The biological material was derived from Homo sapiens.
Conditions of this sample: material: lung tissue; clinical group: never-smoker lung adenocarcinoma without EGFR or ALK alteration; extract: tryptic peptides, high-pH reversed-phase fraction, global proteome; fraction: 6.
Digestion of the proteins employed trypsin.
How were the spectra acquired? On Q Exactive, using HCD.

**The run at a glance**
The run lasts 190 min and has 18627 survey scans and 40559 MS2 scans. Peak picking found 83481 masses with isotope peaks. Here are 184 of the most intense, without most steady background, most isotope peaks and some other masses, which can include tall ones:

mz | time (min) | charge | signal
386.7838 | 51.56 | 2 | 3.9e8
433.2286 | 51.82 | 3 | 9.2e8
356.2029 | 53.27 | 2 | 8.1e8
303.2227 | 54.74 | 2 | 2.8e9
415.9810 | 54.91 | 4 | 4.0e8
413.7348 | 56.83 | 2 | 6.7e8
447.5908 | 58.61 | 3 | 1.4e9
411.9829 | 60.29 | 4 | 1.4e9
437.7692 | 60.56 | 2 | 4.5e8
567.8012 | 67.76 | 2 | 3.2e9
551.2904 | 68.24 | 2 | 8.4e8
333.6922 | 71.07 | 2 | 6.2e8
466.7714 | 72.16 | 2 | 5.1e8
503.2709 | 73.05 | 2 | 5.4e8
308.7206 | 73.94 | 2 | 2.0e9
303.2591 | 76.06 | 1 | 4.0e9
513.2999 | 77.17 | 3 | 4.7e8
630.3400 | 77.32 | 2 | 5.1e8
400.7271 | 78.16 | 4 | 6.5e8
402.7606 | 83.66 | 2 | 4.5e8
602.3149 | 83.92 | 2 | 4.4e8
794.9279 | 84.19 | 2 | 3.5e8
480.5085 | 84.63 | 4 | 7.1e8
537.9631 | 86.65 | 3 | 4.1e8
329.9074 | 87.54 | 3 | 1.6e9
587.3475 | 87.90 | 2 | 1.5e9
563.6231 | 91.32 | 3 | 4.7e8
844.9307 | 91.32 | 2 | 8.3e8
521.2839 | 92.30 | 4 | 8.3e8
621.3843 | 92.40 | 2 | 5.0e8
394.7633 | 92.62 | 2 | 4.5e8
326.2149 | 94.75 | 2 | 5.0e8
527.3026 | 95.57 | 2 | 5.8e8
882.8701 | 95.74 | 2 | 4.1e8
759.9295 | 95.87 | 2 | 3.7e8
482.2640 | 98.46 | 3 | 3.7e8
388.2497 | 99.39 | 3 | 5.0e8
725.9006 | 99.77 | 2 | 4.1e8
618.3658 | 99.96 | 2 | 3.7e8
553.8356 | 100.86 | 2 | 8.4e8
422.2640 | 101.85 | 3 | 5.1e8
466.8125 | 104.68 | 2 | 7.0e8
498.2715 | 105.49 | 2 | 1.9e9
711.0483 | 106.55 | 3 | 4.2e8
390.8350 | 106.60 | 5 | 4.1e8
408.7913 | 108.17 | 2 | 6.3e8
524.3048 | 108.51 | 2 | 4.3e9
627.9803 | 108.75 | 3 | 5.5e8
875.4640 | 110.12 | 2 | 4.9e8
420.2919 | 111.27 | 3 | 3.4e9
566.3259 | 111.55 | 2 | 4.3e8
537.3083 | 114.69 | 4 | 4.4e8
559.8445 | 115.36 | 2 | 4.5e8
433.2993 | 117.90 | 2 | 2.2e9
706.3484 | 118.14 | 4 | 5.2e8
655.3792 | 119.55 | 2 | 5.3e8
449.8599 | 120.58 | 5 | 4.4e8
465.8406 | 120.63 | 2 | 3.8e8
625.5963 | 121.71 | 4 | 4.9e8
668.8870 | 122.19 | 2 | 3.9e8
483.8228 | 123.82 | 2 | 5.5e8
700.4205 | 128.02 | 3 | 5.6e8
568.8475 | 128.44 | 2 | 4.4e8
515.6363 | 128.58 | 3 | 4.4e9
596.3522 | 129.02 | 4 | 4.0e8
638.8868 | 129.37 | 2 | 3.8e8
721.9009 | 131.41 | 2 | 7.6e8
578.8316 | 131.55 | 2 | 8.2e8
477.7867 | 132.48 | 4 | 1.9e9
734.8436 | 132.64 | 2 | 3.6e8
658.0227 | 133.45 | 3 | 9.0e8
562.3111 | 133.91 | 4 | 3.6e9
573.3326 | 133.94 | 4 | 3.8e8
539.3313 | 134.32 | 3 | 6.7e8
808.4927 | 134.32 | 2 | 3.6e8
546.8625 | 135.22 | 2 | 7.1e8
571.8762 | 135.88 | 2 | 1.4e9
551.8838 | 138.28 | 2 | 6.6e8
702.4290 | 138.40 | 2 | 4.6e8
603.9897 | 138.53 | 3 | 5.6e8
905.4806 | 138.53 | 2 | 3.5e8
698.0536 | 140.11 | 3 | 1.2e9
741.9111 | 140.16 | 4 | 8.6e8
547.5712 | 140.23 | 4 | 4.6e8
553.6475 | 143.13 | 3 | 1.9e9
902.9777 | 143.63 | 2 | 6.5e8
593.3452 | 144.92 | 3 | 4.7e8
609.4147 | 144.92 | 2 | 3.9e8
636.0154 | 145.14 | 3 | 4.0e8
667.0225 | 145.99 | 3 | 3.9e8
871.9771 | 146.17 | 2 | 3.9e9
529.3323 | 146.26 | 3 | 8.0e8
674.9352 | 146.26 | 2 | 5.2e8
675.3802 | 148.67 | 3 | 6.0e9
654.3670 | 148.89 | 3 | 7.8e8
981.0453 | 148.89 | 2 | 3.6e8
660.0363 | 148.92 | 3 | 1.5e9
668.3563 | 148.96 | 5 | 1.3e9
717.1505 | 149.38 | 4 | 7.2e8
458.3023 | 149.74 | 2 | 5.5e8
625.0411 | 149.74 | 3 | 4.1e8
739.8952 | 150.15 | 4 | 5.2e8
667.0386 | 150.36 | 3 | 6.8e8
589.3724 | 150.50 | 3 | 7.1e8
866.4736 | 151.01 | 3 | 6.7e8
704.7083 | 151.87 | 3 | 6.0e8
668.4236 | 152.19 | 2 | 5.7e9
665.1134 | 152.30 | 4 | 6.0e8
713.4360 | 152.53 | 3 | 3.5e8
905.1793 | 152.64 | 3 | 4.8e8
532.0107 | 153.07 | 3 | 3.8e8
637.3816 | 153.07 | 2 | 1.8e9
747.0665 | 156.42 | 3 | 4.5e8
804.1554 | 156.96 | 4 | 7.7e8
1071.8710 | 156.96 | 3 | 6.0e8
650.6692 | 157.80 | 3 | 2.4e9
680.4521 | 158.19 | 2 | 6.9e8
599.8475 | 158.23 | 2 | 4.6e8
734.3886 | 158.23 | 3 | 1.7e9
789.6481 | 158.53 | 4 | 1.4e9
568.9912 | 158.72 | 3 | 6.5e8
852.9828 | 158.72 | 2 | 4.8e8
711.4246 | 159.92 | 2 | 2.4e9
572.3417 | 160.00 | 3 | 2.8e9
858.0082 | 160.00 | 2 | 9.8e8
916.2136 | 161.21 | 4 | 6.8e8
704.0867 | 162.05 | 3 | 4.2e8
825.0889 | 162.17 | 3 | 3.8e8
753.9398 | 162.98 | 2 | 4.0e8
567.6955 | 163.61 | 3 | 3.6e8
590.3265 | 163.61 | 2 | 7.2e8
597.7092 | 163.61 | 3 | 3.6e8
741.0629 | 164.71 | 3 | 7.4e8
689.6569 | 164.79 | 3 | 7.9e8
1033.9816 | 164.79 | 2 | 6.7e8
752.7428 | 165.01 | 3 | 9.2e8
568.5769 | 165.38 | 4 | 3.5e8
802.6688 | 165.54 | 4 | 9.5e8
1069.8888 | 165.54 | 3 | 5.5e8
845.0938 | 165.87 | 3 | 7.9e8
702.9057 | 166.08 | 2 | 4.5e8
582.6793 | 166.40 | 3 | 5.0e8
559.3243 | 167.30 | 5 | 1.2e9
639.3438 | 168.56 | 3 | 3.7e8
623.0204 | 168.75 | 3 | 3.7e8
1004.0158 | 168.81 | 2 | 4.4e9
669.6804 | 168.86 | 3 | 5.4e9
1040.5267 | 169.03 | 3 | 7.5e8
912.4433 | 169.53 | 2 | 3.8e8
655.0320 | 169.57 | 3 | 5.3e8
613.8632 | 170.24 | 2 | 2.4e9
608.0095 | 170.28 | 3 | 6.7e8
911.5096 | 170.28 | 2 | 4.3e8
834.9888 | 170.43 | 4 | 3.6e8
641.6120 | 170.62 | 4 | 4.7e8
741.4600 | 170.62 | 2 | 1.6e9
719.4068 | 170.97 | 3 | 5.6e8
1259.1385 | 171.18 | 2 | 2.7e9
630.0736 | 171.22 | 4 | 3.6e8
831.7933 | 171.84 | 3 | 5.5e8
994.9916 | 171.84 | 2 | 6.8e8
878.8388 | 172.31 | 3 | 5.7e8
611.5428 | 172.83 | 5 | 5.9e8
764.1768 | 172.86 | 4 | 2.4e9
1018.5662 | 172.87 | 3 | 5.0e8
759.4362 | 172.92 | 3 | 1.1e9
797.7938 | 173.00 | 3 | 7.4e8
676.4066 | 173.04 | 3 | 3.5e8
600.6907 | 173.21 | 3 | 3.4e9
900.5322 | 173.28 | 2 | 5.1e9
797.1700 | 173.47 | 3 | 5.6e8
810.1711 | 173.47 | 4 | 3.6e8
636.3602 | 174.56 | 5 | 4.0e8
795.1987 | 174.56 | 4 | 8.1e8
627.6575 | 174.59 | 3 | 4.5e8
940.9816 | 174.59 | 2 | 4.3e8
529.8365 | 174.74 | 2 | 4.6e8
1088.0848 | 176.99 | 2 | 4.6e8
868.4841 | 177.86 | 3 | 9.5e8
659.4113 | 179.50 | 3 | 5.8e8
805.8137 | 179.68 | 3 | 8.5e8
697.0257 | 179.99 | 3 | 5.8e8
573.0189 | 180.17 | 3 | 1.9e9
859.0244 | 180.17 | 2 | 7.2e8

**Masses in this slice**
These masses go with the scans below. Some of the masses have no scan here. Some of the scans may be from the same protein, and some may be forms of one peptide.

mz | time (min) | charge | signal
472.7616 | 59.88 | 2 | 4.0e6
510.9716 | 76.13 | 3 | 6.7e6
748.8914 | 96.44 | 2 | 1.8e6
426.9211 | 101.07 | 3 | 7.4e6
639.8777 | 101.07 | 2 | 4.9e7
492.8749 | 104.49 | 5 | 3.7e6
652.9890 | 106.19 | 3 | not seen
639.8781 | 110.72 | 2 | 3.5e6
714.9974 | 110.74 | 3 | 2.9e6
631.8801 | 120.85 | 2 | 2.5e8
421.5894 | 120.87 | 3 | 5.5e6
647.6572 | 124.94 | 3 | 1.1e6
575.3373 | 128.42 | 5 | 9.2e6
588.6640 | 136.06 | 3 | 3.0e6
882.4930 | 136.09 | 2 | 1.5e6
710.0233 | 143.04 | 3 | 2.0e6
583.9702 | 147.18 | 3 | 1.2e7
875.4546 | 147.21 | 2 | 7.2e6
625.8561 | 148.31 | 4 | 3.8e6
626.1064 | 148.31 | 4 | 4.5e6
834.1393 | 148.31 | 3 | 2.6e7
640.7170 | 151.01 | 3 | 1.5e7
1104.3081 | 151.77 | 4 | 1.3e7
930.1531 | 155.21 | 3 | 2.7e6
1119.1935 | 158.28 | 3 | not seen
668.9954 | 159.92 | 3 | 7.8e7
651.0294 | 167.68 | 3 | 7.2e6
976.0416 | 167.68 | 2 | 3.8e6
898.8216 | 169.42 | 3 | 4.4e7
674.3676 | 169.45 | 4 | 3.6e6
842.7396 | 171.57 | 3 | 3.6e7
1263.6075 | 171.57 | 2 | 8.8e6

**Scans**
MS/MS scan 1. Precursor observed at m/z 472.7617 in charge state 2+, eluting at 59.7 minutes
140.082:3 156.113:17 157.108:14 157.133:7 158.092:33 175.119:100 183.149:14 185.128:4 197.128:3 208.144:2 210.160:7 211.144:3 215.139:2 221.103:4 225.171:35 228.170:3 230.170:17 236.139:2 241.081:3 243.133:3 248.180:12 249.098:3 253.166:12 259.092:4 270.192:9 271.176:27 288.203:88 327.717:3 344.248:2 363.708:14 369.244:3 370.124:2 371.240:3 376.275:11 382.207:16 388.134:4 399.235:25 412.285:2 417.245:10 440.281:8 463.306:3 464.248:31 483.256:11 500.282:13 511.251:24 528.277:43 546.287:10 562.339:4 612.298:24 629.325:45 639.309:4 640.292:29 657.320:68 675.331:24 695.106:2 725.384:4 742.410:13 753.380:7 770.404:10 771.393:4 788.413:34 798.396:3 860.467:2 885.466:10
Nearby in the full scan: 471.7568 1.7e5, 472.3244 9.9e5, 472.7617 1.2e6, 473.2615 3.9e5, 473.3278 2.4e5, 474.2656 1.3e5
Fragment annotation: 175.12 (y1), 288.20 (y2), 417.25 (y3), 243.13 (b2), 528.28 (b4), 657.32 (b5), 770.40 (b6), 157.11 (y1-H2O), 158.09 (y1-NH3), 270.19 (y2-H2O), 271.18 (y2-NH3), 399.24 (y3-H2O), 511.25 (b4-NH3), 639.31 (b5-H2O), 640.29 (b5-NH3), 753.38 (b6-NH3), 215.14 (a2), 500.28 (a4), 629.33 (a5), 742.41 (a6), 464.25 (precursor-NH3²⁺)
Possible sequences: {"(ac)-SLERELR": "55%", "(ac)-SLREELR": "40%"}
From: Tonsoku-like protein (TONSL, Q96HA7), if the peptide is right

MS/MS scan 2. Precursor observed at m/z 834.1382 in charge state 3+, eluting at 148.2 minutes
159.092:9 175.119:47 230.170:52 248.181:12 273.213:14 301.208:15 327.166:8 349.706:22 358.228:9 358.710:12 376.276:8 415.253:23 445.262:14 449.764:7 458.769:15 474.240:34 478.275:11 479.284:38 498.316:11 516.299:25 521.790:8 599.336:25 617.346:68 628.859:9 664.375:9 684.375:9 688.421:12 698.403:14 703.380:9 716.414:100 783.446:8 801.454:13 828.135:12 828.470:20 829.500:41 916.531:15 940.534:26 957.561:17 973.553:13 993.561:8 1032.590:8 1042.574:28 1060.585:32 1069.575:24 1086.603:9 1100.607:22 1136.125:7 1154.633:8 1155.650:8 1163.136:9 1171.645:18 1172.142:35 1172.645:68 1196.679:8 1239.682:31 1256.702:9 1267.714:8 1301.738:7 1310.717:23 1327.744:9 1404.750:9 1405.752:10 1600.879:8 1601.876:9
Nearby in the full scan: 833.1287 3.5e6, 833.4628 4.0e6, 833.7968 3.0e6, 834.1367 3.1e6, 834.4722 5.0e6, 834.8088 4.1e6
Fragment annotation: 175.12 (y1), 957.56 (y9), 479.28 (y9²⁺), 1086.60 (y10), 1256.70 (y12), 628.86 (y12²⁺), 1327.74 (y13), 664.38 (y13²⁺), 1100.61 (y23²⁺), 301.21 (b1), 358.23 (b2), 445.26 (b3), 516.30 (b4), 617.35 (b5), 716.41 (b6), 829.50 (b7), 916.53 (b8), 973.55 (b9), 1060.59 (b10), 1301.74 (b13), 1600.88 (b16), 498.32 (y4-NH3), 940.53 (y9-NH3), 1069.58 (y10-NH3), 1239.68 (y12-NH3), 1310.72 (y13-NH3), 599.34 (b5-H2O), 698.40 (b6-H2O), 1042.57 (b10-H2O), 1155.65 (b11-H2O), 273.21 (a1), 688.42 (a6), 1032.59 (a10), 828.14 (precursor-H2O³⁺), 828.47 (precursor-NH3³⁺), 230.17 (whole tag), 1601.88 (b16+i)
Possible sequences: {"(tmt)-AGSATVLSGSIAGLEGGSQLALRR": "99%"}
From: Unconventional myosin-XVIIIa (MYO18A, Q92614)

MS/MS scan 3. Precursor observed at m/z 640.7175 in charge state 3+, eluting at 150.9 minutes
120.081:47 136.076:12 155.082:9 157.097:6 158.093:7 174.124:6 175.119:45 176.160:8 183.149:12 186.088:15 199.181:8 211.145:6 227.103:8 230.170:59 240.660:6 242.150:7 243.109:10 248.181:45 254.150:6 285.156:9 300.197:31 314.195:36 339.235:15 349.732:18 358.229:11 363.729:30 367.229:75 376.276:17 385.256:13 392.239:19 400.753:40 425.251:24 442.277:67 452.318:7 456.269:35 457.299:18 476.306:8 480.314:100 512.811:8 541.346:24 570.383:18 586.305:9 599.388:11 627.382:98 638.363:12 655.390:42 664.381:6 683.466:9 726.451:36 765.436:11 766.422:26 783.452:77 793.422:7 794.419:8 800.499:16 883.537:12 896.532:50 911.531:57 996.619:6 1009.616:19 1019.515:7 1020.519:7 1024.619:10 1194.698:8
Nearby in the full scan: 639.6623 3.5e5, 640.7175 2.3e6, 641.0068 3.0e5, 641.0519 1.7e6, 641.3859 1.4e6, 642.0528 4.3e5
Fragment annotation: 175.12 (y1), 385.26 (y3), 442.28 (y4), 541.35 (y5), 655.39 (y6), 783.45 (y7), 896.53 (y8), 1009.62 (y9), 1194.70 (y11), 367.23 (b1), 480.31 (b2), 240.66 (b2²⁺), 627.38 (b3), 314.20 (b3²⁺), 726.45 (b4), 363.73 (b4²⁺), 392.24 (b5²⁺), 911.53 (b6), 456.27 (b6²⁺), 1024.62 (b7), 512.81 (b7²⁺), 158.09 (y1-NH3), 425.25 (y4-NH3), 638.36 (y6-NH3), 766.42 (y7-NH3), 339.24 (a1), 452.32 (a2), 599.39 (a3), 883.54 (a6), 996.62 (a7), 155.08 (int. GP), 157.10 (int. VG), 183.15 (int. PI-CO), 186.09 (int. GQ), 211.15 (int. PI), 242.15 (int. QL), 243.11 (int. QN), 254.15 (int. VGP), 285.16 (int. VGQ), 120.08 (imm F), 230.17 (whole tag)
Possible sequences: {"(tmt)-HLFVGQLIQNVGPIR": "99%"}
From: N-acetyllactosaminide beta-1,3-N-acetylglucosaminyltransferase 3 (B3GNT3, Q9Y2A9)

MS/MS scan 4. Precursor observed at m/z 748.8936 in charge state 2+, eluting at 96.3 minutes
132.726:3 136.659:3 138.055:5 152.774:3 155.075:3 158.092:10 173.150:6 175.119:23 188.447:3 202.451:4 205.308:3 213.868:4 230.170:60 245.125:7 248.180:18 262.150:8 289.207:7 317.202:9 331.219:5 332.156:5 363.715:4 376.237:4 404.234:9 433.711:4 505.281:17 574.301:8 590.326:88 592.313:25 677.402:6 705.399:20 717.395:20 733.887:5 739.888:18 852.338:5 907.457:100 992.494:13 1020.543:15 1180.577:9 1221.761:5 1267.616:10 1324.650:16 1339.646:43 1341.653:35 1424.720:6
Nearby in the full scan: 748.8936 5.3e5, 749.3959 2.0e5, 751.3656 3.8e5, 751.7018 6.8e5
Fragment annotation: 175.12 (y1), 262.15 (y2), 590.33 (y5), 992.49 (y9), 1180.58 (y11), 317.20 (b1), 404.23 (b2), 505.28 (b3), 592.31 (b4), 705.40 (b5), 907.46 (b7), 1020.54 (b8), 158.09 (y1-NH3), 245.13 (y2-NH3), 332.16 (y3-NH3), 574.30 (b4-H2O), 289.21 (a1), 376.24 (a2), 677.40 (a5), 739.89 (precursor-H2O²⁺), 230.17 (whole tag)
Possible sequences: {"(tmt)-SSTSLSDLQSSR": "99%"}
From: Multimerin-2 (MMRN2, Q9H8L6)

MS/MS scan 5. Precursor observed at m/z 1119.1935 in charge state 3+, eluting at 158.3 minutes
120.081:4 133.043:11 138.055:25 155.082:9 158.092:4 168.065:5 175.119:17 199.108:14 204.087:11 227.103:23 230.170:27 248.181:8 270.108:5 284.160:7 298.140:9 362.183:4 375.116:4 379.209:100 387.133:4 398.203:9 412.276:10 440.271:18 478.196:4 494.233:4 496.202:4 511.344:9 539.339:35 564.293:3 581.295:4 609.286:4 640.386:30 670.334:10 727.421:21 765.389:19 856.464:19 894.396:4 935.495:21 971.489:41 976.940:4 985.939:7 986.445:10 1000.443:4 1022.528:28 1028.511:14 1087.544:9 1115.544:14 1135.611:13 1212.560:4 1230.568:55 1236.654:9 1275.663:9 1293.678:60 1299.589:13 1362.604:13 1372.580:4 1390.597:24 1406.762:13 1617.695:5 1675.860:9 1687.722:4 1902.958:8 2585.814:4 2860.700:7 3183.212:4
Fragment annotation: 175.12 (y1), 379.21 (y3), 494.23 (y4), 765.39 (y7), 935.50 (y9), 1022.53 (y10), 1135.61 (y11), 1236.65 (y12), 1293.68 (y13), 1406.76 (y14), 440.27 (b2), 539.34 (b3), 640.39 (b4), 727.42 (b5), 856.46 (b6), 971.49 (b7), 1028.51 (b8), 1115.54 (b9), 1230.57 (b10), 1390.60 (b11), 1687.72 (b14), 158.09 (y1-NH3), 362.18 (y3-NH3), 1275.66 (y13-H2O), 1675.86 (y17-CH4SO), 1212.56 (b10-H2O), 1372.58 (b11-H2O), 412.28 (a2), 511.34 (a3), 1087.54 (a9), 1362.60 (a11), 199.11 (int. PE-CO), 227.10 (int. PE), 298.14 (int. PEA), 375.12 (int. DGSD), 387.13 (int. C(cam)PE), 120.08 (imm F), 133.04 (imm C(cam)), 230.17 (whole tag)
Possible sequences: {"(tmt)-E(-h2o)VVTSEDGSDC(cam)PEAM(ox)DLGTLSGIGTLDGFR": "85%"}
From: Fibrinogen alpha chain (FGA, P02671)

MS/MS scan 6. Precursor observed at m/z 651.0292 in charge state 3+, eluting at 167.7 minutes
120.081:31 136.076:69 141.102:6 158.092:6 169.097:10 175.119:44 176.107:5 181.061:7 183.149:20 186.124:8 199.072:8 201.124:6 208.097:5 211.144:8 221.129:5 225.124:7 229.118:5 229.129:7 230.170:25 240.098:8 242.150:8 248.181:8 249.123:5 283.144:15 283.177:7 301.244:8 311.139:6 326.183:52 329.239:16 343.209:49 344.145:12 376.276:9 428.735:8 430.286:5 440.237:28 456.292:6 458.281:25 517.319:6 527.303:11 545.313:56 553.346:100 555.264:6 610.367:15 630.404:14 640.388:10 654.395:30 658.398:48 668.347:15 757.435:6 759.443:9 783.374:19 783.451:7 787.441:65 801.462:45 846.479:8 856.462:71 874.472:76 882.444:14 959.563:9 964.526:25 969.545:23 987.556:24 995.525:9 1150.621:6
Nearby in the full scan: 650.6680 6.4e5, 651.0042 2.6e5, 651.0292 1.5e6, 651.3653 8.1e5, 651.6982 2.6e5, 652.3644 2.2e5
Fragment annotation: 175.12 (y1), 343.21 (y3), 456.29 (y4), 553.35 (y5), 654.40 (y6), 801.46 (y7), 964.53 (y8), 329.24 (b1), 458.28 (b2), 545.31 (b3), 658.40 (b4), 787.44 (b5), 874.47 (b6), 987.56 (b7), 1150.62 (b8), 158.09 (y1-NH3), 229.13 (y2-NH3), 326.18 (y3-NH3), 783.45 (y7-H2O), 527.30 (b3-H2O), 640.39 (b4-H2O), 856.46 (b6-H2O), 969.55 (b7-H2O), 301.24 (a1), 430.29 (a2), 517.32 (a3), 630.40 (a4), 759.44 (a5), 846.48 (a6), 959.56 (a7), 141.10 (int. PA-CO), 169.10 (int. PA), 183.15 (int. PI-CO), 201.12 (int. SL), 211.14 (int. PI), 221.13 (int. FT-CO), 249.12 (int. FT), 283.14 (int. YF-CO), 311.14 (int. YF), 120.08 (imm F), 136.08 (imm Y), 230.17 (whole tag)
Possible sequences: {"(tmt)-VESLESLYFTPIPAR": "99%"}
From: Nuclear mitotic apparatus protein 1 (NUMA1, Q14980)

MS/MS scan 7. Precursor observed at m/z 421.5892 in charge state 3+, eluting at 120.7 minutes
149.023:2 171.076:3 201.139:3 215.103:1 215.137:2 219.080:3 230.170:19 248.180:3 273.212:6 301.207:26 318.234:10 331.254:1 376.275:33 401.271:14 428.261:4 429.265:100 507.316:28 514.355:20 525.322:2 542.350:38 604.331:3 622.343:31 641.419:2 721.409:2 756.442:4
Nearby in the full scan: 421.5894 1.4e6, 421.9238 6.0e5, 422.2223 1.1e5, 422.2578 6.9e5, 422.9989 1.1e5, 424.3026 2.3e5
Fragment annotation: 376.28 (y1), 507.32 (y2), 622.34 (y3), 721.41 (y4), 301.21 (b1), 429.27 (b2), 542.35 (b3), 641.42 (b4), 756.44 (b5), 604.33 (y3-H2O), 525.32 (b3-NH3), 273.21 (a1), 401.27 (a2), 514.36 (a3), 215.10 (int. VD), 230.17 (whole tag)
Possible sequences: {"(tmt)-AQLVDMK(tmt)": "99%"}
From: Fibrinogen alpha chain (FGA, P02671)

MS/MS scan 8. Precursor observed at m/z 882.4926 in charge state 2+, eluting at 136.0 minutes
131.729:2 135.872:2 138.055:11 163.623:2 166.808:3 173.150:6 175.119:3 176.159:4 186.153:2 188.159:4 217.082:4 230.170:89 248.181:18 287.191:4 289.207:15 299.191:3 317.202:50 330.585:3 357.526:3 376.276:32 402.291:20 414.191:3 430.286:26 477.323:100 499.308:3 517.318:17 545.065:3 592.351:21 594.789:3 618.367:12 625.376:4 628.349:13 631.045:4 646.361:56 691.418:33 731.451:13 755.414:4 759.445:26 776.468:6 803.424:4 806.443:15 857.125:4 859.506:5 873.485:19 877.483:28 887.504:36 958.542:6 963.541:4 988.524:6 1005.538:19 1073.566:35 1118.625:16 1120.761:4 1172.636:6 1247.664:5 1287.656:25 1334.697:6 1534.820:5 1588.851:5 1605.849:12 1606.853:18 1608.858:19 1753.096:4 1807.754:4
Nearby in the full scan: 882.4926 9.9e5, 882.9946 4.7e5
Fragment annotation: 376.28 (y1), 477.32 (y2), 592.35 (y3), 691.42 (y4), 806.44 (y5), 877.48 (y6), 1005.54 (y7), 1118.63 (y8), 1247.66 (y9), 1334.70 (y10), 317.20 (b1), 430.29 (b2), 517.32 (b3), 646.36 (b4), 759.45 (b5), 887.50 (b6), 958.54 (b7), 1073.57 (b8), 1172.64 (b9), 1287.66 (b10), 988.52 (y7-NH3), 499.31 (b3-H2O), 628.35 (b4-H2O), 289.21 (a1), 402.29 (a2), 618.37 (a4), 731.45 (a5), 859.51 (a6), 873.49 (precursor-H2O²⁺), 217.08 (int. SE), 230.17 (whole tag)
Possible sequences: {"(tmt)-SISELQADVDTK(tmt)": "99%"}
From: Multimerin-2 (MMRN2, Q9H8L6)

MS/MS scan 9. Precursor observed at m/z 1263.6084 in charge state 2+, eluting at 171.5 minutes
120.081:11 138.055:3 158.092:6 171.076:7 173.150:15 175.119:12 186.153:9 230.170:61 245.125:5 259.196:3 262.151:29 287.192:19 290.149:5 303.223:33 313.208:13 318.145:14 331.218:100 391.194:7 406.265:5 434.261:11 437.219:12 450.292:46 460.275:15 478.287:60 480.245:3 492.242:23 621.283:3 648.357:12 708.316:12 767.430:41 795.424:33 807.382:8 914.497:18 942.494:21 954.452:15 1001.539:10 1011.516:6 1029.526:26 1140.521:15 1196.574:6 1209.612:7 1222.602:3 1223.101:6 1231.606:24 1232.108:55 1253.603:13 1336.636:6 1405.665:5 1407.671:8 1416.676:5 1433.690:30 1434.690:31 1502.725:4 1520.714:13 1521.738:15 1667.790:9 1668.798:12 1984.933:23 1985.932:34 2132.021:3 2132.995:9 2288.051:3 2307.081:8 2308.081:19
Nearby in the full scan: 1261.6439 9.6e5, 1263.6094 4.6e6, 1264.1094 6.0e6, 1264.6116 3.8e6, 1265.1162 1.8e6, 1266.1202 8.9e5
Fragment annotation: 175.12 (y1), 262.15 (y2), 391.19 (y3), 492.24 (y4), 621.28 (y5), 708.32 (y6), 807.38 (y7), 954.45 (y8), 1140.52 (y10), 1253.60 (y11), 331.22 (b1), 478.29 (b2), 648.36 (b4), 795.42 (b5), 942.49 (b6), 1029.53 (b7), 158.09 (y1-NH3), 245.13 (y2-NH3), 1336.64 (y12-CH4SO), 1433.69 (y13-CH4SO), 1520.71 (y14-CH4SO), 1667.79 (y15-CH4SO), 1984.93 (y18-CH4SO), 460.28 (b2-H2O), 1011.52 (b7-H2O), 1209.61 (b9-CH4SO), 303.22 (a1), 450.29 (a2), 767.43 (a5), 914.50 (a6), 1231.61 (precursor-CH4SO²⁺), 171.08 (int. P(ox)G), 318.15 (int. FP(ox)G), 120.08 (imm F), 230.17 (whole tag), 1232.11 (precursor-CH4SO²⁺+i), 1434.69 (y13-CH4SO+i), 1668.80 (y15-CH4SO+i), 1985.93 (y18-CH4SO+i)
Possible sequences: {"(tmt)-TFP(ox)GFFSPM(ox)LGEFVSETESR": "65%", "(tmt)-TFP(ox)GFFSP(ox)MLGEFVSETESR": "5%"}
From: Fibrinogen alpha chain (FGA, P02671), if the peptide is right

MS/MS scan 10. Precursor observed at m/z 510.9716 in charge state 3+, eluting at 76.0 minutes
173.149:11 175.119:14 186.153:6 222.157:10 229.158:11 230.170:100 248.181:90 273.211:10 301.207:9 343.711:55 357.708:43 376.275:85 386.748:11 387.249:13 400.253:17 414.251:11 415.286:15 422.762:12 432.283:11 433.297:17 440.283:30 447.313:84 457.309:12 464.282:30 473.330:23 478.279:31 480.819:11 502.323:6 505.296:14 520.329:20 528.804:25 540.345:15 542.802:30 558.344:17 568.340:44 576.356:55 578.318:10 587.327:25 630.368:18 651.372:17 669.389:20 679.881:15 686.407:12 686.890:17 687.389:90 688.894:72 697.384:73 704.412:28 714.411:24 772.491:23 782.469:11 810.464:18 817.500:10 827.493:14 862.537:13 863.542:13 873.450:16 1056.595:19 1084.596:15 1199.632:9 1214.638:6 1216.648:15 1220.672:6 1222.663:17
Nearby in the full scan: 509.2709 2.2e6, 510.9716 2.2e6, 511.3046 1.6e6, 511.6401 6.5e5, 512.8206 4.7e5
Fragment annotation: 376.28 (y1), 447.31 (y2), 576.36 (y3), 704.41 (y4), 817.50 (y5), 301.21 (b1), 457.31 (b2), 229.16 (b2²⁺), 714.41 (b4), 357.71 (b4²⁺), 827.49 (b5), 414.25 (b5²⁺), 478.28 (b6²⁺), 1084.60 (b7), 542.80 (b7²⁺), 578.32 (b8²⁺), 558.34 (y3-H2O), 686.41 (y4-H2O), 687.39 (y4-NH3), 1056.60 (y7-H2O), 440.28 (b2-NH3), 568.34 (b3-NH3), 697.38 (b4-NH3), 810.46 (b5-NH3), 273.21 (a1), 505.30 (precursor-NH3³⁺), 230.17 (whole tag)
Possible sequences: {"(tmt)-ARQELQEAK(tmt)": "99%"}
From: Nuclear mitotic apparatus protein 1 (NUMA1, Q14980)

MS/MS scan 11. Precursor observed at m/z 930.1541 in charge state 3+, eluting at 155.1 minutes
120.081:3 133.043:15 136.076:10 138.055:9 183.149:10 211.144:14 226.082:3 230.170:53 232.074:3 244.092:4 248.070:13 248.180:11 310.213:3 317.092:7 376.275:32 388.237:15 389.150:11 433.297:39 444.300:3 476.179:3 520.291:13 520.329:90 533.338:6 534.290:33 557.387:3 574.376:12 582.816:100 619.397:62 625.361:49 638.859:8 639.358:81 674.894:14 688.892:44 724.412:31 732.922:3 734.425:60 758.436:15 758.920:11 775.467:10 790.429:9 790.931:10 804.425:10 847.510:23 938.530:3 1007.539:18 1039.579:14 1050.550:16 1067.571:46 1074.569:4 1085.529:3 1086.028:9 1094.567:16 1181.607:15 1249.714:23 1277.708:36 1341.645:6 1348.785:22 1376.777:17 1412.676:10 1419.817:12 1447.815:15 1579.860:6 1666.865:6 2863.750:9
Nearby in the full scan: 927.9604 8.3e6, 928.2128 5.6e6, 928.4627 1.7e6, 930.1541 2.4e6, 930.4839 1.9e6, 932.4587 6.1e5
Fragment annotation: 376.28 (y1), 433.30 (y2), 520.33 (y3), 619.40 (y4), 734.43 (y5), 847.51 (y6), 1007.54 (y7), 1094.57 (y8), 1181.61 (y9), 1341.65 (y10), 1412.68 (y11), 533.34 (b2), 775.47 (b4), 388.24 (b4²⁺), 938.53 (b5), 1067.57 (b6), 534.29 (b6²⁺), 582.82 (b7²⁺), 1277.71 (b8), 639.36 (b8²⁺), 1376.78 (b9), 688.89 (b9²⁺), 1447.82 (b10), 724.41 (b10²⁺), 804.43 (b11²⁺), 1085.53 (b16²⁺), 758.44 (b4-NH3), 1050.55 (b6-NH3), 1039.58 (a6), 1249.71 (a8), 1348.79 (a9), 1419.82 (a10), 183.15 (int. PL-CO), 211.14 (int. PL), 232.07 (int. AC(cam)), 248.07 (int. C(cam)S), 310.21 (int. PLV), 389.15 (int. C(cam)LD), 476.18 (int. SC(cam)LD), 120.08 (imm F), 133.04 (imm C(cam)), 136.08 (imm Y), 230.17 (whole tag)
Possible sequences: {"(tmt)-FRIEYEPLVAC(cam)SSC(cam)LDVSGK(tmt)": "99%"}
From: Nibrin (NBN, O60934)

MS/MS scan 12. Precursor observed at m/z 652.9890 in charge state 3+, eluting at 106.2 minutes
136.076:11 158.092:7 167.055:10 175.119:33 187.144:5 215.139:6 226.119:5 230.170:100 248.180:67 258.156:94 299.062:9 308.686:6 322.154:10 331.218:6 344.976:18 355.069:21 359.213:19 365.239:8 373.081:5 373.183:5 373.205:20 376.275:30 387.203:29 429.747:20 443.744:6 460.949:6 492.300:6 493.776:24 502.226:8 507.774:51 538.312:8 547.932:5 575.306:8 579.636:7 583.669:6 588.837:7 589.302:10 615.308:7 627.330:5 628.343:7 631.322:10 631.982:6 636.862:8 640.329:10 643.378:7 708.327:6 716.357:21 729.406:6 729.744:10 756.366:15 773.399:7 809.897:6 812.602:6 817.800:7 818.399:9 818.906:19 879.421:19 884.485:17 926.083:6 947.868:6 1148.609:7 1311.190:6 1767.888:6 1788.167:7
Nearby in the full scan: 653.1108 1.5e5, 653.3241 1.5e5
Fragment annotation: 175.12 (y1), 322.15 (y2), 258.16 (b2²⁺), 773.40 (b4), 387.20 (b4²⁺), 443.74 (b5²⁺), 507.77 (b6²⁺), 589.30 (b7²⁺), 818.40 (b11²⁺), 158.09 (y1-NH3), 373.18 (y3-CH4SO), 502.23 (y4-CH4SO), 615.31 (y5-CH4SO), 716.36 (y6-CH4SO), 879.42 (y7-CH4SO), 627.33 (b3-NH3), 756.37 (b4-NH3), 631.32 (b8-NH3²⁺), 809.90 (b11-NH3²⁺), 136.08 (imm Y), 230.17 (whole tag)
Possible sequences: {"(tmt)-REEELQYTLEDM(ox)R": "99%"}
From: Multimerin-2 (MMRN2, Q9H8L6)

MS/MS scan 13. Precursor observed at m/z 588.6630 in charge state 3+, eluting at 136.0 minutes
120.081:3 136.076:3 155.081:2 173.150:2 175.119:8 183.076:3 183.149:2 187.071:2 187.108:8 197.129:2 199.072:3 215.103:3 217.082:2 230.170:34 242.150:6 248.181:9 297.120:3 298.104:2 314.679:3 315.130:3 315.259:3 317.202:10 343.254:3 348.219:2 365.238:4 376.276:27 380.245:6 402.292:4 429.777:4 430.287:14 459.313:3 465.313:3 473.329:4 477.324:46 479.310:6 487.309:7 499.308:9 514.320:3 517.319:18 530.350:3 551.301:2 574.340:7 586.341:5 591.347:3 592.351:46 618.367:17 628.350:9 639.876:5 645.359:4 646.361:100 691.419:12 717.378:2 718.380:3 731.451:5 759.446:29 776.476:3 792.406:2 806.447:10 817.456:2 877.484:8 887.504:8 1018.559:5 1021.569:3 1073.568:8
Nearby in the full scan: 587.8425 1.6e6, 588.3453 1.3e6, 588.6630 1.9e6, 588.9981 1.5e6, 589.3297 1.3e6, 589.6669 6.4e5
The same neutral mass as scan 8, in a different charge state and at about the same time. Shared peaks include that scan's b6, b8, y1, y2, y3, y4, y5 and y6.
Fragment annotation: 376.28 (y1), 477.32 (y2), 592.35 (y3), 691.42 (y4), 806.45 (y5), 877.48 (y6), 317.20 (b1), 430.29 (b2), 517.32 (b3), 646.36 (b4), 759.45 (b5), 887.50 (b6), 1073.57 (b8), 459.31 (y2-H2O), 574.34 (y3-H2O), 551.30 (y8-NH3²⁺), 499.31 (b3-H2O), 628.35 (b4-H2O), 402.29 (a2), 618.37 (a4), 731.45 (a5), 187.07 (int. AD), 187.11 (int. DV-CO), 199.07 (int. SE-H2O), 215.10 (int. DV), 217.08 (int. SE), 242.15 (int. LQ), 315.13 (int. QAD), 230.17 (whole tag)
Possible sequences: {"(tmt)-SISELQADVDTK(tmt)": "99%"}
From: Multimerin-2 (MMRN2, Q9H8L6)

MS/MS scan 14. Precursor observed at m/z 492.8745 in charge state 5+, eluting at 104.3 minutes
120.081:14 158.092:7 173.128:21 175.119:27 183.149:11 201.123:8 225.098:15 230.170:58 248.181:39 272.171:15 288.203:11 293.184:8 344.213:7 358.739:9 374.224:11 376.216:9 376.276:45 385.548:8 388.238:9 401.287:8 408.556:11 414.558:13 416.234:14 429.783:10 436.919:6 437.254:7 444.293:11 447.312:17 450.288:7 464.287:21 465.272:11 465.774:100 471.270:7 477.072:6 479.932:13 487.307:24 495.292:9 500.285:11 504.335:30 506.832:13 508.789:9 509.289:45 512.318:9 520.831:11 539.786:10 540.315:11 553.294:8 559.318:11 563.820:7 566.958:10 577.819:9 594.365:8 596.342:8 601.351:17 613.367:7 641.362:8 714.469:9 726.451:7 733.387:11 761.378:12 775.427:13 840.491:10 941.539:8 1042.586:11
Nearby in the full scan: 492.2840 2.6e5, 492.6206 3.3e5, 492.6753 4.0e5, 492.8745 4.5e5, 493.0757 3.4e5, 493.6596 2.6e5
Fragment annotation: 175.12 (y1), 288.20 (y2), 401.29 (y3), 344.21 (b1), 465.77 (b4²⁺), 509.29 (b5²⁺), 577.82 (b6²⁺), 385.55 (b6³⁺), 414.56 (b7³⁺), 158.09 (y1-NH3), 512.32 (y4-H2O), 613.37 (y5-CH4SO), 726.45 (y6-CH4SO), 840.49 (y7-CH4SO), 941.54 (y8-CH4SO), 1042.59 (y9-CH4SO), 500.29 (b5-H2O²⁺), 230.17 (whole tag)
Possible sequences: {"(tmt)-NNK(tmt)DSHSLTTNIM(ox)EILR": "90%"}
From: Fibrinogen alpha chain (FGA, P02671)

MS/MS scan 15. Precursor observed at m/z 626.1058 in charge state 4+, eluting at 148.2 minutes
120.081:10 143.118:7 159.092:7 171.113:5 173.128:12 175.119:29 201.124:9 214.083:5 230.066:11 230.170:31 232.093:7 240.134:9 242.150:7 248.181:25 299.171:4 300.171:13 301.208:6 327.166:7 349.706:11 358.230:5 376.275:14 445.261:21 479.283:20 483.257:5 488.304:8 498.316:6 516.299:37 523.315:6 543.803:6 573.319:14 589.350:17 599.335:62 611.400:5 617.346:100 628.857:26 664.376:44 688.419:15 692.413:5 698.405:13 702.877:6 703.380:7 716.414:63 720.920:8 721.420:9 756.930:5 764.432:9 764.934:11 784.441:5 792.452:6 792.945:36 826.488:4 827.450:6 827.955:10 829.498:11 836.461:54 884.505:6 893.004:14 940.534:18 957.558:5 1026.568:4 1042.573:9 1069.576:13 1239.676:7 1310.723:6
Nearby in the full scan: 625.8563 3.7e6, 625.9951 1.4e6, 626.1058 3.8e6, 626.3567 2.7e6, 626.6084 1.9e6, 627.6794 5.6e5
Fragment annotation: 175.12 (y1), 957.56 (y9), 479.28 (y9²⁺), 543.80 (y10²⁺), 628.86 (y12²⁺), 664.38 (y13²⁺), 720.92 (y14²⁺), 764.43 (y15²⁺), 792.95 (y16²⁺), 836.46 (y17²⁺), 893.00 (y18²⁺), 301.21 (b1), 358.23 (b2), 445.26 (b3), 516.30 (b4), 617.35 (b5), 716.41 (b6), 829.50 (b7), 498.32 (y4-NH3), 611.40 (y5-NH3), 826.49 (y7-NH3), 940.53 (y9-NH3), 1069.58 (y10-NH3), 1239.68 (y12-NH3), 1310.72 (y13-NH3), 827.45 (y17-H2O²⁺), 827.96 (y17-NH3²⁺), 599.34 (b5-H2O), 698.41 (b6-H2O), 1042.57 (b10-H2O), 488.30 (a4), 589.35 (a5), 688.42 (a6), 143.12 (int. GL-CO), 171.11 (int. GL), 173.13 (int. TV-CO), 201.12 (int. TV), 214.08 (int. SGS-H2O), 232.09 (int. SGS), 242.15 (int. QL), 230.17 (whole tag), 721.42 (y14²⁺+i), 764.93 (y15²⁺+i)
Possible sequences: {"(tmt)-AGSATVLSGSIAGLEGGSQLALRR isolated at M+1": "99%"}
From: Unconventional myosin-XVIIIa (MYO18A, Q92614)

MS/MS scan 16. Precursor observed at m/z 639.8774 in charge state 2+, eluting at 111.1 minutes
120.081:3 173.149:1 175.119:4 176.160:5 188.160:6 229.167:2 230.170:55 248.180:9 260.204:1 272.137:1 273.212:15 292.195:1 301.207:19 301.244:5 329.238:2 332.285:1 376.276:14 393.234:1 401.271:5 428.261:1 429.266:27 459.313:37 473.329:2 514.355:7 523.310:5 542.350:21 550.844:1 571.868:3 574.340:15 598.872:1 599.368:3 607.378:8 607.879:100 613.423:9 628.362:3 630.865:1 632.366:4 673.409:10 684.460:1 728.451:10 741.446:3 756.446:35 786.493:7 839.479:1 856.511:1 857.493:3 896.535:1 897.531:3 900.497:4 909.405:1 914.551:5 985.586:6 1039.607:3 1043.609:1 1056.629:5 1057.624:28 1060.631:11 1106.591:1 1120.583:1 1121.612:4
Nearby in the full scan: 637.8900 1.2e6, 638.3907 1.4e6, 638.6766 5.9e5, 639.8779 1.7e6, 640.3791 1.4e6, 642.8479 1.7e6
Compared with scan 7, the neutral mass is about 15.99 Da heavier. Recurring here: that scan's b1, b2, b3, b5 and y1. Shifted by that mass: scan 7's y2 to 523.31.
Fragment annotation: 376.28 (y1), 523.31 (y2), 301.21 (b1), 429.27 (b2), 542.35 (b3), 756.45 (b5), 459.31 (y2-CH4SO), 574.34 (y3-CH4SO), 673.41 (y4-CH4SO), 786.49 (y5-CH4SO), 914.55 (y6-CH4SO), 839.48 (b6-CH4SO), 273.21 (a1), 401.27 (a2), 514.36 (a3), 728.45 (a5), 607.88 (precursor-CH4SO²⁺), 230.17 (whole tag)
Possible sequences: {"(tmt)-AQLVDM(ox)K(tmt)": "95%"}
From: Fibrinogen alpha chain (FGA, P02671)

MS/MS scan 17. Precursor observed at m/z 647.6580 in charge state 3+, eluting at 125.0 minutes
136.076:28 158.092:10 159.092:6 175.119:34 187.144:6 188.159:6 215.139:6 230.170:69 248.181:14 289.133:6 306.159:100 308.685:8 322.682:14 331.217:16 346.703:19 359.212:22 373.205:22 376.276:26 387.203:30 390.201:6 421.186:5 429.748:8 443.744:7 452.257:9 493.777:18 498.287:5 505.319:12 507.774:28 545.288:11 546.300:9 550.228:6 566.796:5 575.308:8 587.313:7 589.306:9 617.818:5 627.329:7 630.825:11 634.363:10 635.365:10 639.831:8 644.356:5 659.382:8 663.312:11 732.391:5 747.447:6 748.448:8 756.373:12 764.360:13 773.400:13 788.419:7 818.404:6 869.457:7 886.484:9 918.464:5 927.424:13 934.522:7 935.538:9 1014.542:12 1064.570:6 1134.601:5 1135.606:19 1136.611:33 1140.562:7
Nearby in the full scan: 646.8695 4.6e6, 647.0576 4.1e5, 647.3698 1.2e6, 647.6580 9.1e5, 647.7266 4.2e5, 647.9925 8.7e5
Compared with scan 12, this peptide measures about 15.99 Da lighter. The peaks in common include that scan's b4, b4²⁺, b5²⁺, b6²⁺, b7²⁺, b11²⁺ and y1. Shifted by that mass: scan 12's y2 to 306.16.
Fragment annotation: 175.12 (y1), 306.16 (y2), 421.19 (y3), 550.23 (y4), 663.31 (y5), 764.36 (y6), 927.42 (y7), 644.36 (b3), 322.68 (b3²⁺), 773.40 (b4), 387.20 (b4²⁺), 886.48 (b5), 443.74 (b5²⁺), 1014.54 (b6), 507.77 (b6²⁺), 589.31 (b7²⁺), 639.83 (b8²⁺), 818.40 (b11²⁺), 158.09 (y1-NH3), 289.13 (y2-NH3), 498.29 (b2-NH3), 627.33 (b3-NH3), 756.37 (b4-NH3), 869.46 (b5-NH3), 630.83 (b8-H2O²⁺), 187.14 (int. TL-CO), 215.14 (int. TL), 136.08 (imm Y), 230.17 (whole tag)
Possible sequences: {"(tmt)-REEELQYTLEDMR": "99%"}
From: Multimerin-2 (MMRN2, Q9H8L6)

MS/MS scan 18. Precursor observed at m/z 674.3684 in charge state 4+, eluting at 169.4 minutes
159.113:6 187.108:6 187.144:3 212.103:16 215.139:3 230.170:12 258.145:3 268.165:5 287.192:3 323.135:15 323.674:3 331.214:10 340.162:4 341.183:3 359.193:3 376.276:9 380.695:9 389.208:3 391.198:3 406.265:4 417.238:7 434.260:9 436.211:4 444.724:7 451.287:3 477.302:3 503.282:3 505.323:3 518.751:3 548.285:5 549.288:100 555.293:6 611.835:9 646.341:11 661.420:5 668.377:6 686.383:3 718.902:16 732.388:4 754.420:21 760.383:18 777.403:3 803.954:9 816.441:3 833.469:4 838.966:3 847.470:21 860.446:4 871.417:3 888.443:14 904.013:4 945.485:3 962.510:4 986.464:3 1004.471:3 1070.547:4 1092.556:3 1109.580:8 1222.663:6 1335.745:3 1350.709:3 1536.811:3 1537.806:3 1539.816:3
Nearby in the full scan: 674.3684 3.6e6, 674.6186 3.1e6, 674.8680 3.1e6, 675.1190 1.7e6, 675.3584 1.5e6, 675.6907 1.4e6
Fragment annotation: 376.28 (y1), 505.32 (y2), 661.42 (y3), 331.21 (y3²⁺), 833.47 (y5), 417.24 (y5²⁺), 962.51 (y6), 1109.58 (y7), 555.29 (y7²⁺), 1222.66 (y8), 611.84 (y8²⁺), 1335.75 (y9), 668.38 (y9²⁺), 718.90 (y10²⁺), 754.42 (y11²⁺), 503.28 (y11³⁺), 803.95 (y12²⁺), 847.47 (y13²⁺), 904.01 (y14²⁺), 287.19 (b1), 434.26 (b2), 549.29 (b3), 646.34 (b4), 760.38 (b5), 888.44 (b6), 816.44 (y5-NH3), 945.49 (y6-NH3), 1092.56 (y7-NH3), 871.42 (b6-NH3), 1070.55 (b8-H2O), 406.27 (a2), 732.39 (a5), 860.45 (a6), 159.11 (int. SV-CO), 187.11 (int. SV), 187.14 (int. TL-CO), 212.10 (int. PN), 215.14 (int. TL), 258.15 (int. SVA), 340.16 (int. PNQ), 359.19 (int. SVAT), 230.17 (whole tag)
Possible sequences: {"(tmt)-GFDPNQLSVATLLFEGDREK(tmt)": "99%"}
From: Alkyldihydroxyacetonephosphate synthase, peroxisomal (AGPS, O00116)

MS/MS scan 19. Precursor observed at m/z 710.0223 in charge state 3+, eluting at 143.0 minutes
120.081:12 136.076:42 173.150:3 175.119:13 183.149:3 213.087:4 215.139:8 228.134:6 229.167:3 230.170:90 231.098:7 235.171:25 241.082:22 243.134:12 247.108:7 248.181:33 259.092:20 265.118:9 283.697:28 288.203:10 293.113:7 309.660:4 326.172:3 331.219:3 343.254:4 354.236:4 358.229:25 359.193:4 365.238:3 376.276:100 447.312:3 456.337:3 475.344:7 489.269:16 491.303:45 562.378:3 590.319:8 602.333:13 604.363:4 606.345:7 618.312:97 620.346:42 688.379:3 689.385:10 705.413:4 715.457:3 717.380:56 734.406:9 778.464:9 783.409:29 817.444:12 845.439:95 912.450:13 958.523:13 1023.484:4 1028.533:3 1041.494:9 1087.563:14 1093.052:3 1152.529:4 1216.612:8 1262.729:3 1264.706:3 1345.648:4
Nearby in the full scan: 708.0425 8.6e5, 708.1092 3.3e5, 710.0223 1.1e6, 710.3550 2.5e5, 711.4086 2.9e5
Fragment annotation: 376.28 (y1), 491.30 (y2), 620.35 (y3), 783.41 (y4), 912.45 (y5), 1041.49 (y6), 358.23 (b1), 489.27 (b2), 618.31 (b3), 717.38 (b4), 845.44 (b5), 958.52 (b6), 1087.56 (b7), 1216.61 (b8), 1345.65 (b9), 602.33 (y3-H2O), 1023.48 (y6-H2O), 1152.53 (y7-H2O), 590.32 (a3), 689.39 (a4), 817.44 (a5), 215.14 (int. LE-CO), 228.13 (int. VQ), 231.10 (int. EE-CO), 241.08 (int. EE-H2O), 243.13 (int. LE), 259.09 (int. EE), 265.12 (int. EY-CO), 293.11 (int. EY), 136.08 (imm Y), 230.17 (whole tag)
Possible sequences: {"(tmt)-QMEVQLEEEYEDK(tmt)": "99%"}
From: Unconventional myosin-XVIIIa (MYO18A, Q92614)

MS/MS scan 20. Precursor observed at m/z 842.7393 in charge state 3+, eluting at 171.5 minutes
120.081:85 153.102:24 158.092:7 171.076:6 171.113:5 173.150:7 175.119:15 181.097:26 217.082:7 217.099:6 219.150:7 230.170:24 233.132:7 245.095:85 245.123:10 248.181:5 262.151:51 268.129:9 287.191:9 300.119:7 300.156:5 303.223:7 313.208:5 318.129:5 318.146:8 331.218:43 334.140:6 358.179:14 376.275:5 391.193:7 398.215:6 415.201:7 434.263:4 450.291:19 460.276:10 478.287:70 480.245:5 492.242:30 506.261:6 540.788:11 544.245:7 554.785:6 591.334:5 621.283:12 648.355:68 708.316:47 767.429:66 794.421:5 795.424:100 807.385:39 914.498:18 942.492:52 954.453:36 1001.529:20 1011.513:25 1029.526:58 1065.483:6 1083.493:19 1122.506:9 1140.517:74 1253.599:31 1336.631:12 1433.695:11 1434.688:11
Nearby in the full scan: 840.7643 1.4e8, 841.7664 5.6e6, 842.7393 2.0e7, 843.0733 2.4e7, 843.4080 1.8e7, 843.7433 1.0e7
Fragment annotation: 175.12 (y1), 262.15 (y2), 391.19 (y3), 492.24 (y4), 621.28 (y5), 708.32 (y6), 807.39 (y7), 954.45 (y8), 1083.49 (y9), 1140.52 (y10), 1253.60 (y11), 331.22 (b1), 478.29 (b2), 591.33 (b3), 648.36 (b4), 795.42 (b5), 942.49 (b6), 1029.53 (b7), 158.09 (y1-NH3), 245.12 (y2-NH3), 1065.48 (y9-H2O), 1122.51 (y10-H2O), 1336.63 (y12-CH4SO), 1433.70 (y13-CH4SO), 460.28 (b2-H2O), 1011.51 (b7-H2O), 303.22 (a1), 450.29 (a2), 767.43 (a5), 914.50 (a6), 1001.53 (a7), 171.08 (int. P(ox)G), 171.11 (int. LG), 217.08 (int. SE), 217.10 (int. PM(ox)-CO), 245.10 (int. PM(ox)), 300.12 (int. SET-H2O), 300.16 (int. LGE), 318.13 (int. SET), 318.15 (int. FP(ox)G), 334.14 (int. GEF), 358.18 (int. PM(ox)L), 415.20 (int. PM(ox)LG), 544.25 (int. PM(ox)LGE), 120.08 (imm F), 230.17 (whole tag), 1434.69 (y13-CH4SO+i)
Possible sequences: {"(tmt)-TFP(ox)GFFSPM(ox)LGEFVSETESR": "75%", "(tmt)-TFP(ox)GFFSP(ox)MLGEFVSETESR": "15%"}
From: Fibrinogen alpha chain (FGA, P02671)

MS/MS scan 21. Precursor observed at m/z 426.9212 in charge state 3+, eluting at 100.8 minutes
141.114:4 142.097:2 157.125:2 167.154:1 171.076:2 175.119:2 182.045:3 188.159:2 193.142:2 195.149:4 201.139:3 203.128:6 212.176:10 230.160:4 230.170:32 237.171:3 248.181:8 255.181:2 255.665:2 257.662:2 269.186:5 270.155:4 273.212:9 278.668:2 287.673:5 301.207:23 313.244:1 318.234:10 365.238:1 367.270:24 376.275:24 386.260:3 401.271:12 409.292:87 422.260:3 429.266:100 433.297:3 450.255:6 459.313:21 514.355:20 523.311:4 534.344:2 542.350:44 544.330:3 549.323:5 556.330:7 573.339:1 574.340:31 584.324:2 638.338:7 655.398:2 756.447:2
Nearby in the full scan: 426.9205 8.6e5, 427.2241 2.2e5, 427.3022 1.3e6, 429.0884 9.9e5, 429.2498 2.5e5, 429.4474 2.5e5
The same neutral mass as scan 16, in a different charge state, but 10 min earlier. Shared peaks include that scan's b1, b2, b3, b5, y1 and y2.
Fragment annotation: 376.28 (y1), 523.31 (y2), 638.34 (y3), 301.21 (b1), 429.27 (b2), 542.35 (b3), 756.45 (b5), 459.31 (y2-CH4SO), 574.34 (y3-CH4SO), 273.21 (a1), 401.27 (a2), 514.36 (a3), 230.17 (whole tag)
Possible sequences: {"(tmt)-AQLVDM(ox)K(tmt)": "99%"}
From: Fibrinogen alpha chain (FGA, P02671)

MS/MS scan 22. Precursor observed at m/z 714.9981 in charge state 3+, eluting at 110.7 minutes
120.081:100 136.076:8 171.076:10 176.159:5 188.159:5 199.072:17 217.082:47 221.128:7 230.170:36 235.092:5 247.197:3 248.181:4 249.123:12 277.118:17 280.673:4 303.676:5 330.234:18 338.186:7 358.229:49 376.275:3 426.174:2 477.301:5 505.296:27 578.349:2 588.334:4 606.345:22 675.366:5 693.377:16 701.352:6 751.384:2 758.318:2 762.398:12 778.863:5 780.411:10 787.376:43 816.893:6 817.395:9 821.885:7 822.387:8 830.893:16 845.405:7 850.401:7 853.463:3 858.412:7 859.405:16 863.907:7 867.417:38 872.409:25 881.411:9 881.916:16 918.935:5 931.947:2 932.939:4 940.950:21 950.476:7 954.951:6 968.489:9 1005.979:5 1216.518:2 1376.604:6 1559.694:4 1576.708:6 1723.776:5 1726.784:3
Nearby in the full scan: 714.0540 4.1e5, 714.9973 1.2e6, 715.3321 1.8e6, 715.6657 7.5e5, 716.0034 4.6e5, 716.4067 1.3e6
Fragment annotation: 235.09 (y2), 358.23 (b1), 505.30 (b2), 606.35 (b3), 693.38 (b4), 780.41 (b5), 968.49 (b7), 701.35 (b10²⁺), 787.38 (b12²⁺), 830.89 (b13²⁺), 881.41 (b14²⁺), 954.95 (b15²⁺), 217.08 (y2-H2O), 588.33 (b3-H2O), 675.37 (b4-H2O), 762.40 (b5-H2O), 950.48 (b7-H2O), 778.86 (b12-NH3²⁺), 821.89 (b13-H2O²⁺), 872.41 (b14-H2O²⁺), 330.23 (a1), 477.30 (a2), 578.35 (a3), 221.13 (int. FT-CO), 249.12 (int. FT), 277.12 (int. FE), 120.08 (imm F), 136.08 (imm Y), 230.17 (whole tag), 822.39 (b13-H2O²⁺+i), 881.92 (b14²⁺+i)
Possible sequences: {"(tmt)-QFTSSTSYNRGDSTFES": "99%"}
From: Fibrinogen alpha chain (FGA, P02671)

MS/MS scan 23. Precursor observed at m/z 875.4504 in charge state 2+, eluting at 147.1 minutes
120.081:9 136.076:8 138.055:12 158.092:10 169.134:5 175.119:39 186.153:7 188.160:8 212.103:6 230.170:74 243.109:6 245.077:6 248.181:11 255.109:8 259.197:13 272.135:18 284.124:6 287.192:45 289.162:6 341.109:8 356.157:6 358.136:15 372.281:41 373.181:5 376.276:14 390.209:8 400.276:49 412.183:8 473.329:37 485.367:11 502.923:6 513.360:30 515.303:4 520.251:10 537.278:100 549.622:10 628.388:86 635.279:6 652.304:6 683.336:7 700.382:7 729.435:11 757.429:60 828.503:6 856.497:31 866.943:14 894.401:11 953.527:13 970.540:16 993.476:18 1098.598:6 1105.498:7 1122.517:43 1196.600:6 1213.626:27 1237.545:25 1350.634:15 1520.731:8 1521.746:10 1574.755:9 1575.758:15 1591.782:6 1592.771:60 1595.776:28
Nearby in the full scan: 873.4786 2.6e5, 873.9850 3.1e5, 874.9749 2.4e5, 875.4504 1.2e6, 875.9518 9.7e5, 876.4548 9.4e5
Fragment annotation: 175.12 (y1), 289.16 (y2), 390.21 (y3), 537.28 (y4), 652.30 (y5), 894.40 (y7), 993.48 (y8), 1122.52 (y9), 1237.55 (y10), 1350.63 (y11), 287.19 (b1), 400.28 (b2), 513.36 (b3), 628.39 (b4), 757.43 (b5), 856.50 (b6), 970.54 (b7), 1098.60 (b8), 1213.63 (b9), 158.09 (y1-NH3), 272.14 (y2-NH3), 373.18 (y3-NH3), 520.25 (y4-NH3), 635.28 (y5-NH3), 1105.50 (y9-NH3), 1196.60 (b9-NH3), 259.20 (a1), 372.28 (a2), 485.37 (a3), 729.44 (a5), 828.50 (a6), 866.94 (precursor-NH3²⁺), 243.11 (int. NQ), 245.08 (int. DE), 358.14 (int. NQD), 120.08 (imm F), 230.17 (whole tag)
Possible sequences: {"(tmt)-GLIDEVNQDFTNR": "99%"}
From: Fibrinogen alpha chain (FGA, P02671)

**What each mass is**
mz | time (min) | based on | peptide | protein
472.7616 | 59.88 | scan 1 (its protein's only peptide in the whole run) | (ac)-SLERELR (uncertain) | TONSL, if the peptide is right (rests on one peptide)
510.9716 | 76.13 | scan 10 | (tmt)-ARQELQEAK(tmt) | NUMA1
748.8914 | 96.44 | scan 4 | (tmt)-SSTSLSDLQSSR | MMRN2
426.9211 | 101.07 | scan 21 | (tmt)-AQLVDM(ox)K(tmt) | FGA
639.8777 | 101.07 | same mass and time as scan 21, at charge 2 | (tmt)-AQLVDM(ox)K(tmt) | FGA
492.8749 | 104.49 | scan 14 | (tmt)-NNK(tmt)DSHSLTTNIM(ox)EILR | FGA
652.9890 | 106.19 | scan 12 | (tmt)-REEELQYTLEDM(ox)R | MMRN2
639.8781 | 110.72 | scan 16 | (tmt)-AQLVDM(ox)K(tmt) | FGA
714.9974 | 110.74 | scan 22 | (tmt)-QFTSSTSYNRGDSTFES | FGA
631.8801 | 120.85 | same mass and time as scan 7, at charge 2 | (tmt)-AQLVDMK(tmt) | FGA
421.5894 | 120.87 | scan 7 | (tmt)-AQLVDMK(tmt) | FGA
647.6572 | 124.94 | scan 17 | (tmt)-REEELQYTLEDMR | MMRN2
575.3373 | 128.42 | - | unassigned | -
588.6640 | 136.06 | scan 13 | (tmt)-SISELQADVDTK(tmt) | MMRN2
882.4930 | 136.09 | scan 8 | (tmt)-SISELQADVDTK(tmt) | MMRN2
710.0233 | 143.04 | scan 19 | (tmt)-QMEVQLEEEYEDK(tmt) | MYO18A
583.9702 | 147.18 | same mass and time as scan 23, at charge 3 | (tmt)-GLIDEVNQDFTNR | FGA
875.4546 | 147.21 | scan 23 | (tmt)-GLIDEVNQDFTNR | FGA
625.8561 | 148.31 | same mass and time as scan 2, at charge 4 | (tmt)-AGSATVLSGSIAGLEGGSQLALRR | MYO18A
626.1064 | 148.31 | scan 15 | (tmt)-AGSATVLSGSIAGLEGGSQLALRR isolated at M+1 | MYO18A
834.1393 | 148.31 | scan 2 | (tmt)-AGSATVLSGSIAGLEGGSQLALRR | MYO18A
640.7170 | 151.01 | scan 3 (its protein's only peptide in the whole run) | (tmt)-HLFVGQLIQNVGPIR | B3GNT3 (rests on one peptide)
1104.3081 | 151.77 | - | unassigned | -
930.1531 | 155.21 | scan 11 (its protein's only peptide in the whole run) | (tmt)-FRIEYEPLVAC(cam)SSC(cam)LDVSGK(tmt) | NBN (rests on one peptide)
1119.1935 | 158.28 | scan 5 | (tmt)-E(-h2o)VVTSEDGSDC(cam)PEAM(ox)DLGTLSGIGTLDGFR | FGA
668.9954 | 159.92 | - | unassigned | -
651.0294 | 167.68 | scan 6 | (tmt)-VESLESLYFTPIPAR | NUMA1
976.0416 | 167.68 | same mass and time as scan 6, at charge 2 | (tmt)-VESLESLYFTPIPAR | NUMA1
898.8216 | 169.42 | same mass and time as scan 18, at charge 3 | (tmt)-GFDPNQLSVATLLFEGDREK(tmt) | AGPS
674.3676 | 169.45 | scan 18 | (tmt)-GFDPNQLSVATLLFEGDREK(tmt) | AGPS
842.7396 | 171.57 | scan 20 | (tmt)-TFP(ox)GFFSPM(ox)LGEFVSETESR (site uncertain) | FGA
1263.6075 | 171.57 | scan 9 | (tmt)-TFP(ox)GFFSPM(ox)LGEFVSETESR (uncertain) | FGA, if the peptide is right

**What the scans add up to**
- Scans 2, 15 and 19: 2 peptides of Unconventional myosin-XVIIIa (MYO18A, Q92614). These scans cover residues 978-1001 and 1610-1622 of its 2054 residues.
- Scans 4, 8, 12, 13 and 17: 3 peptides of Multimerin-2 (MMRN2, Q9H8L6). These scans cover residues 25-36, 325-336 and 390-402 of its 949 residues.
- Scans 5, 7, 14, 16, 20, 21, 22 and 23: 6 peptides of Fibrinogen alpha chain (FGA, P02671). These scans cover residues 72-84, 98-114, 161-167, 481-510, 528-547 and 582-598 of its 866 residues. Scan 9 may belong here too.
- Scans 6 and 10: 2 peptides of Nuclear mitotic apparatus protein 1 (NUMA1, Q14980). These scans cover residues 845-853 and 1767-1781 of its 2115 residues.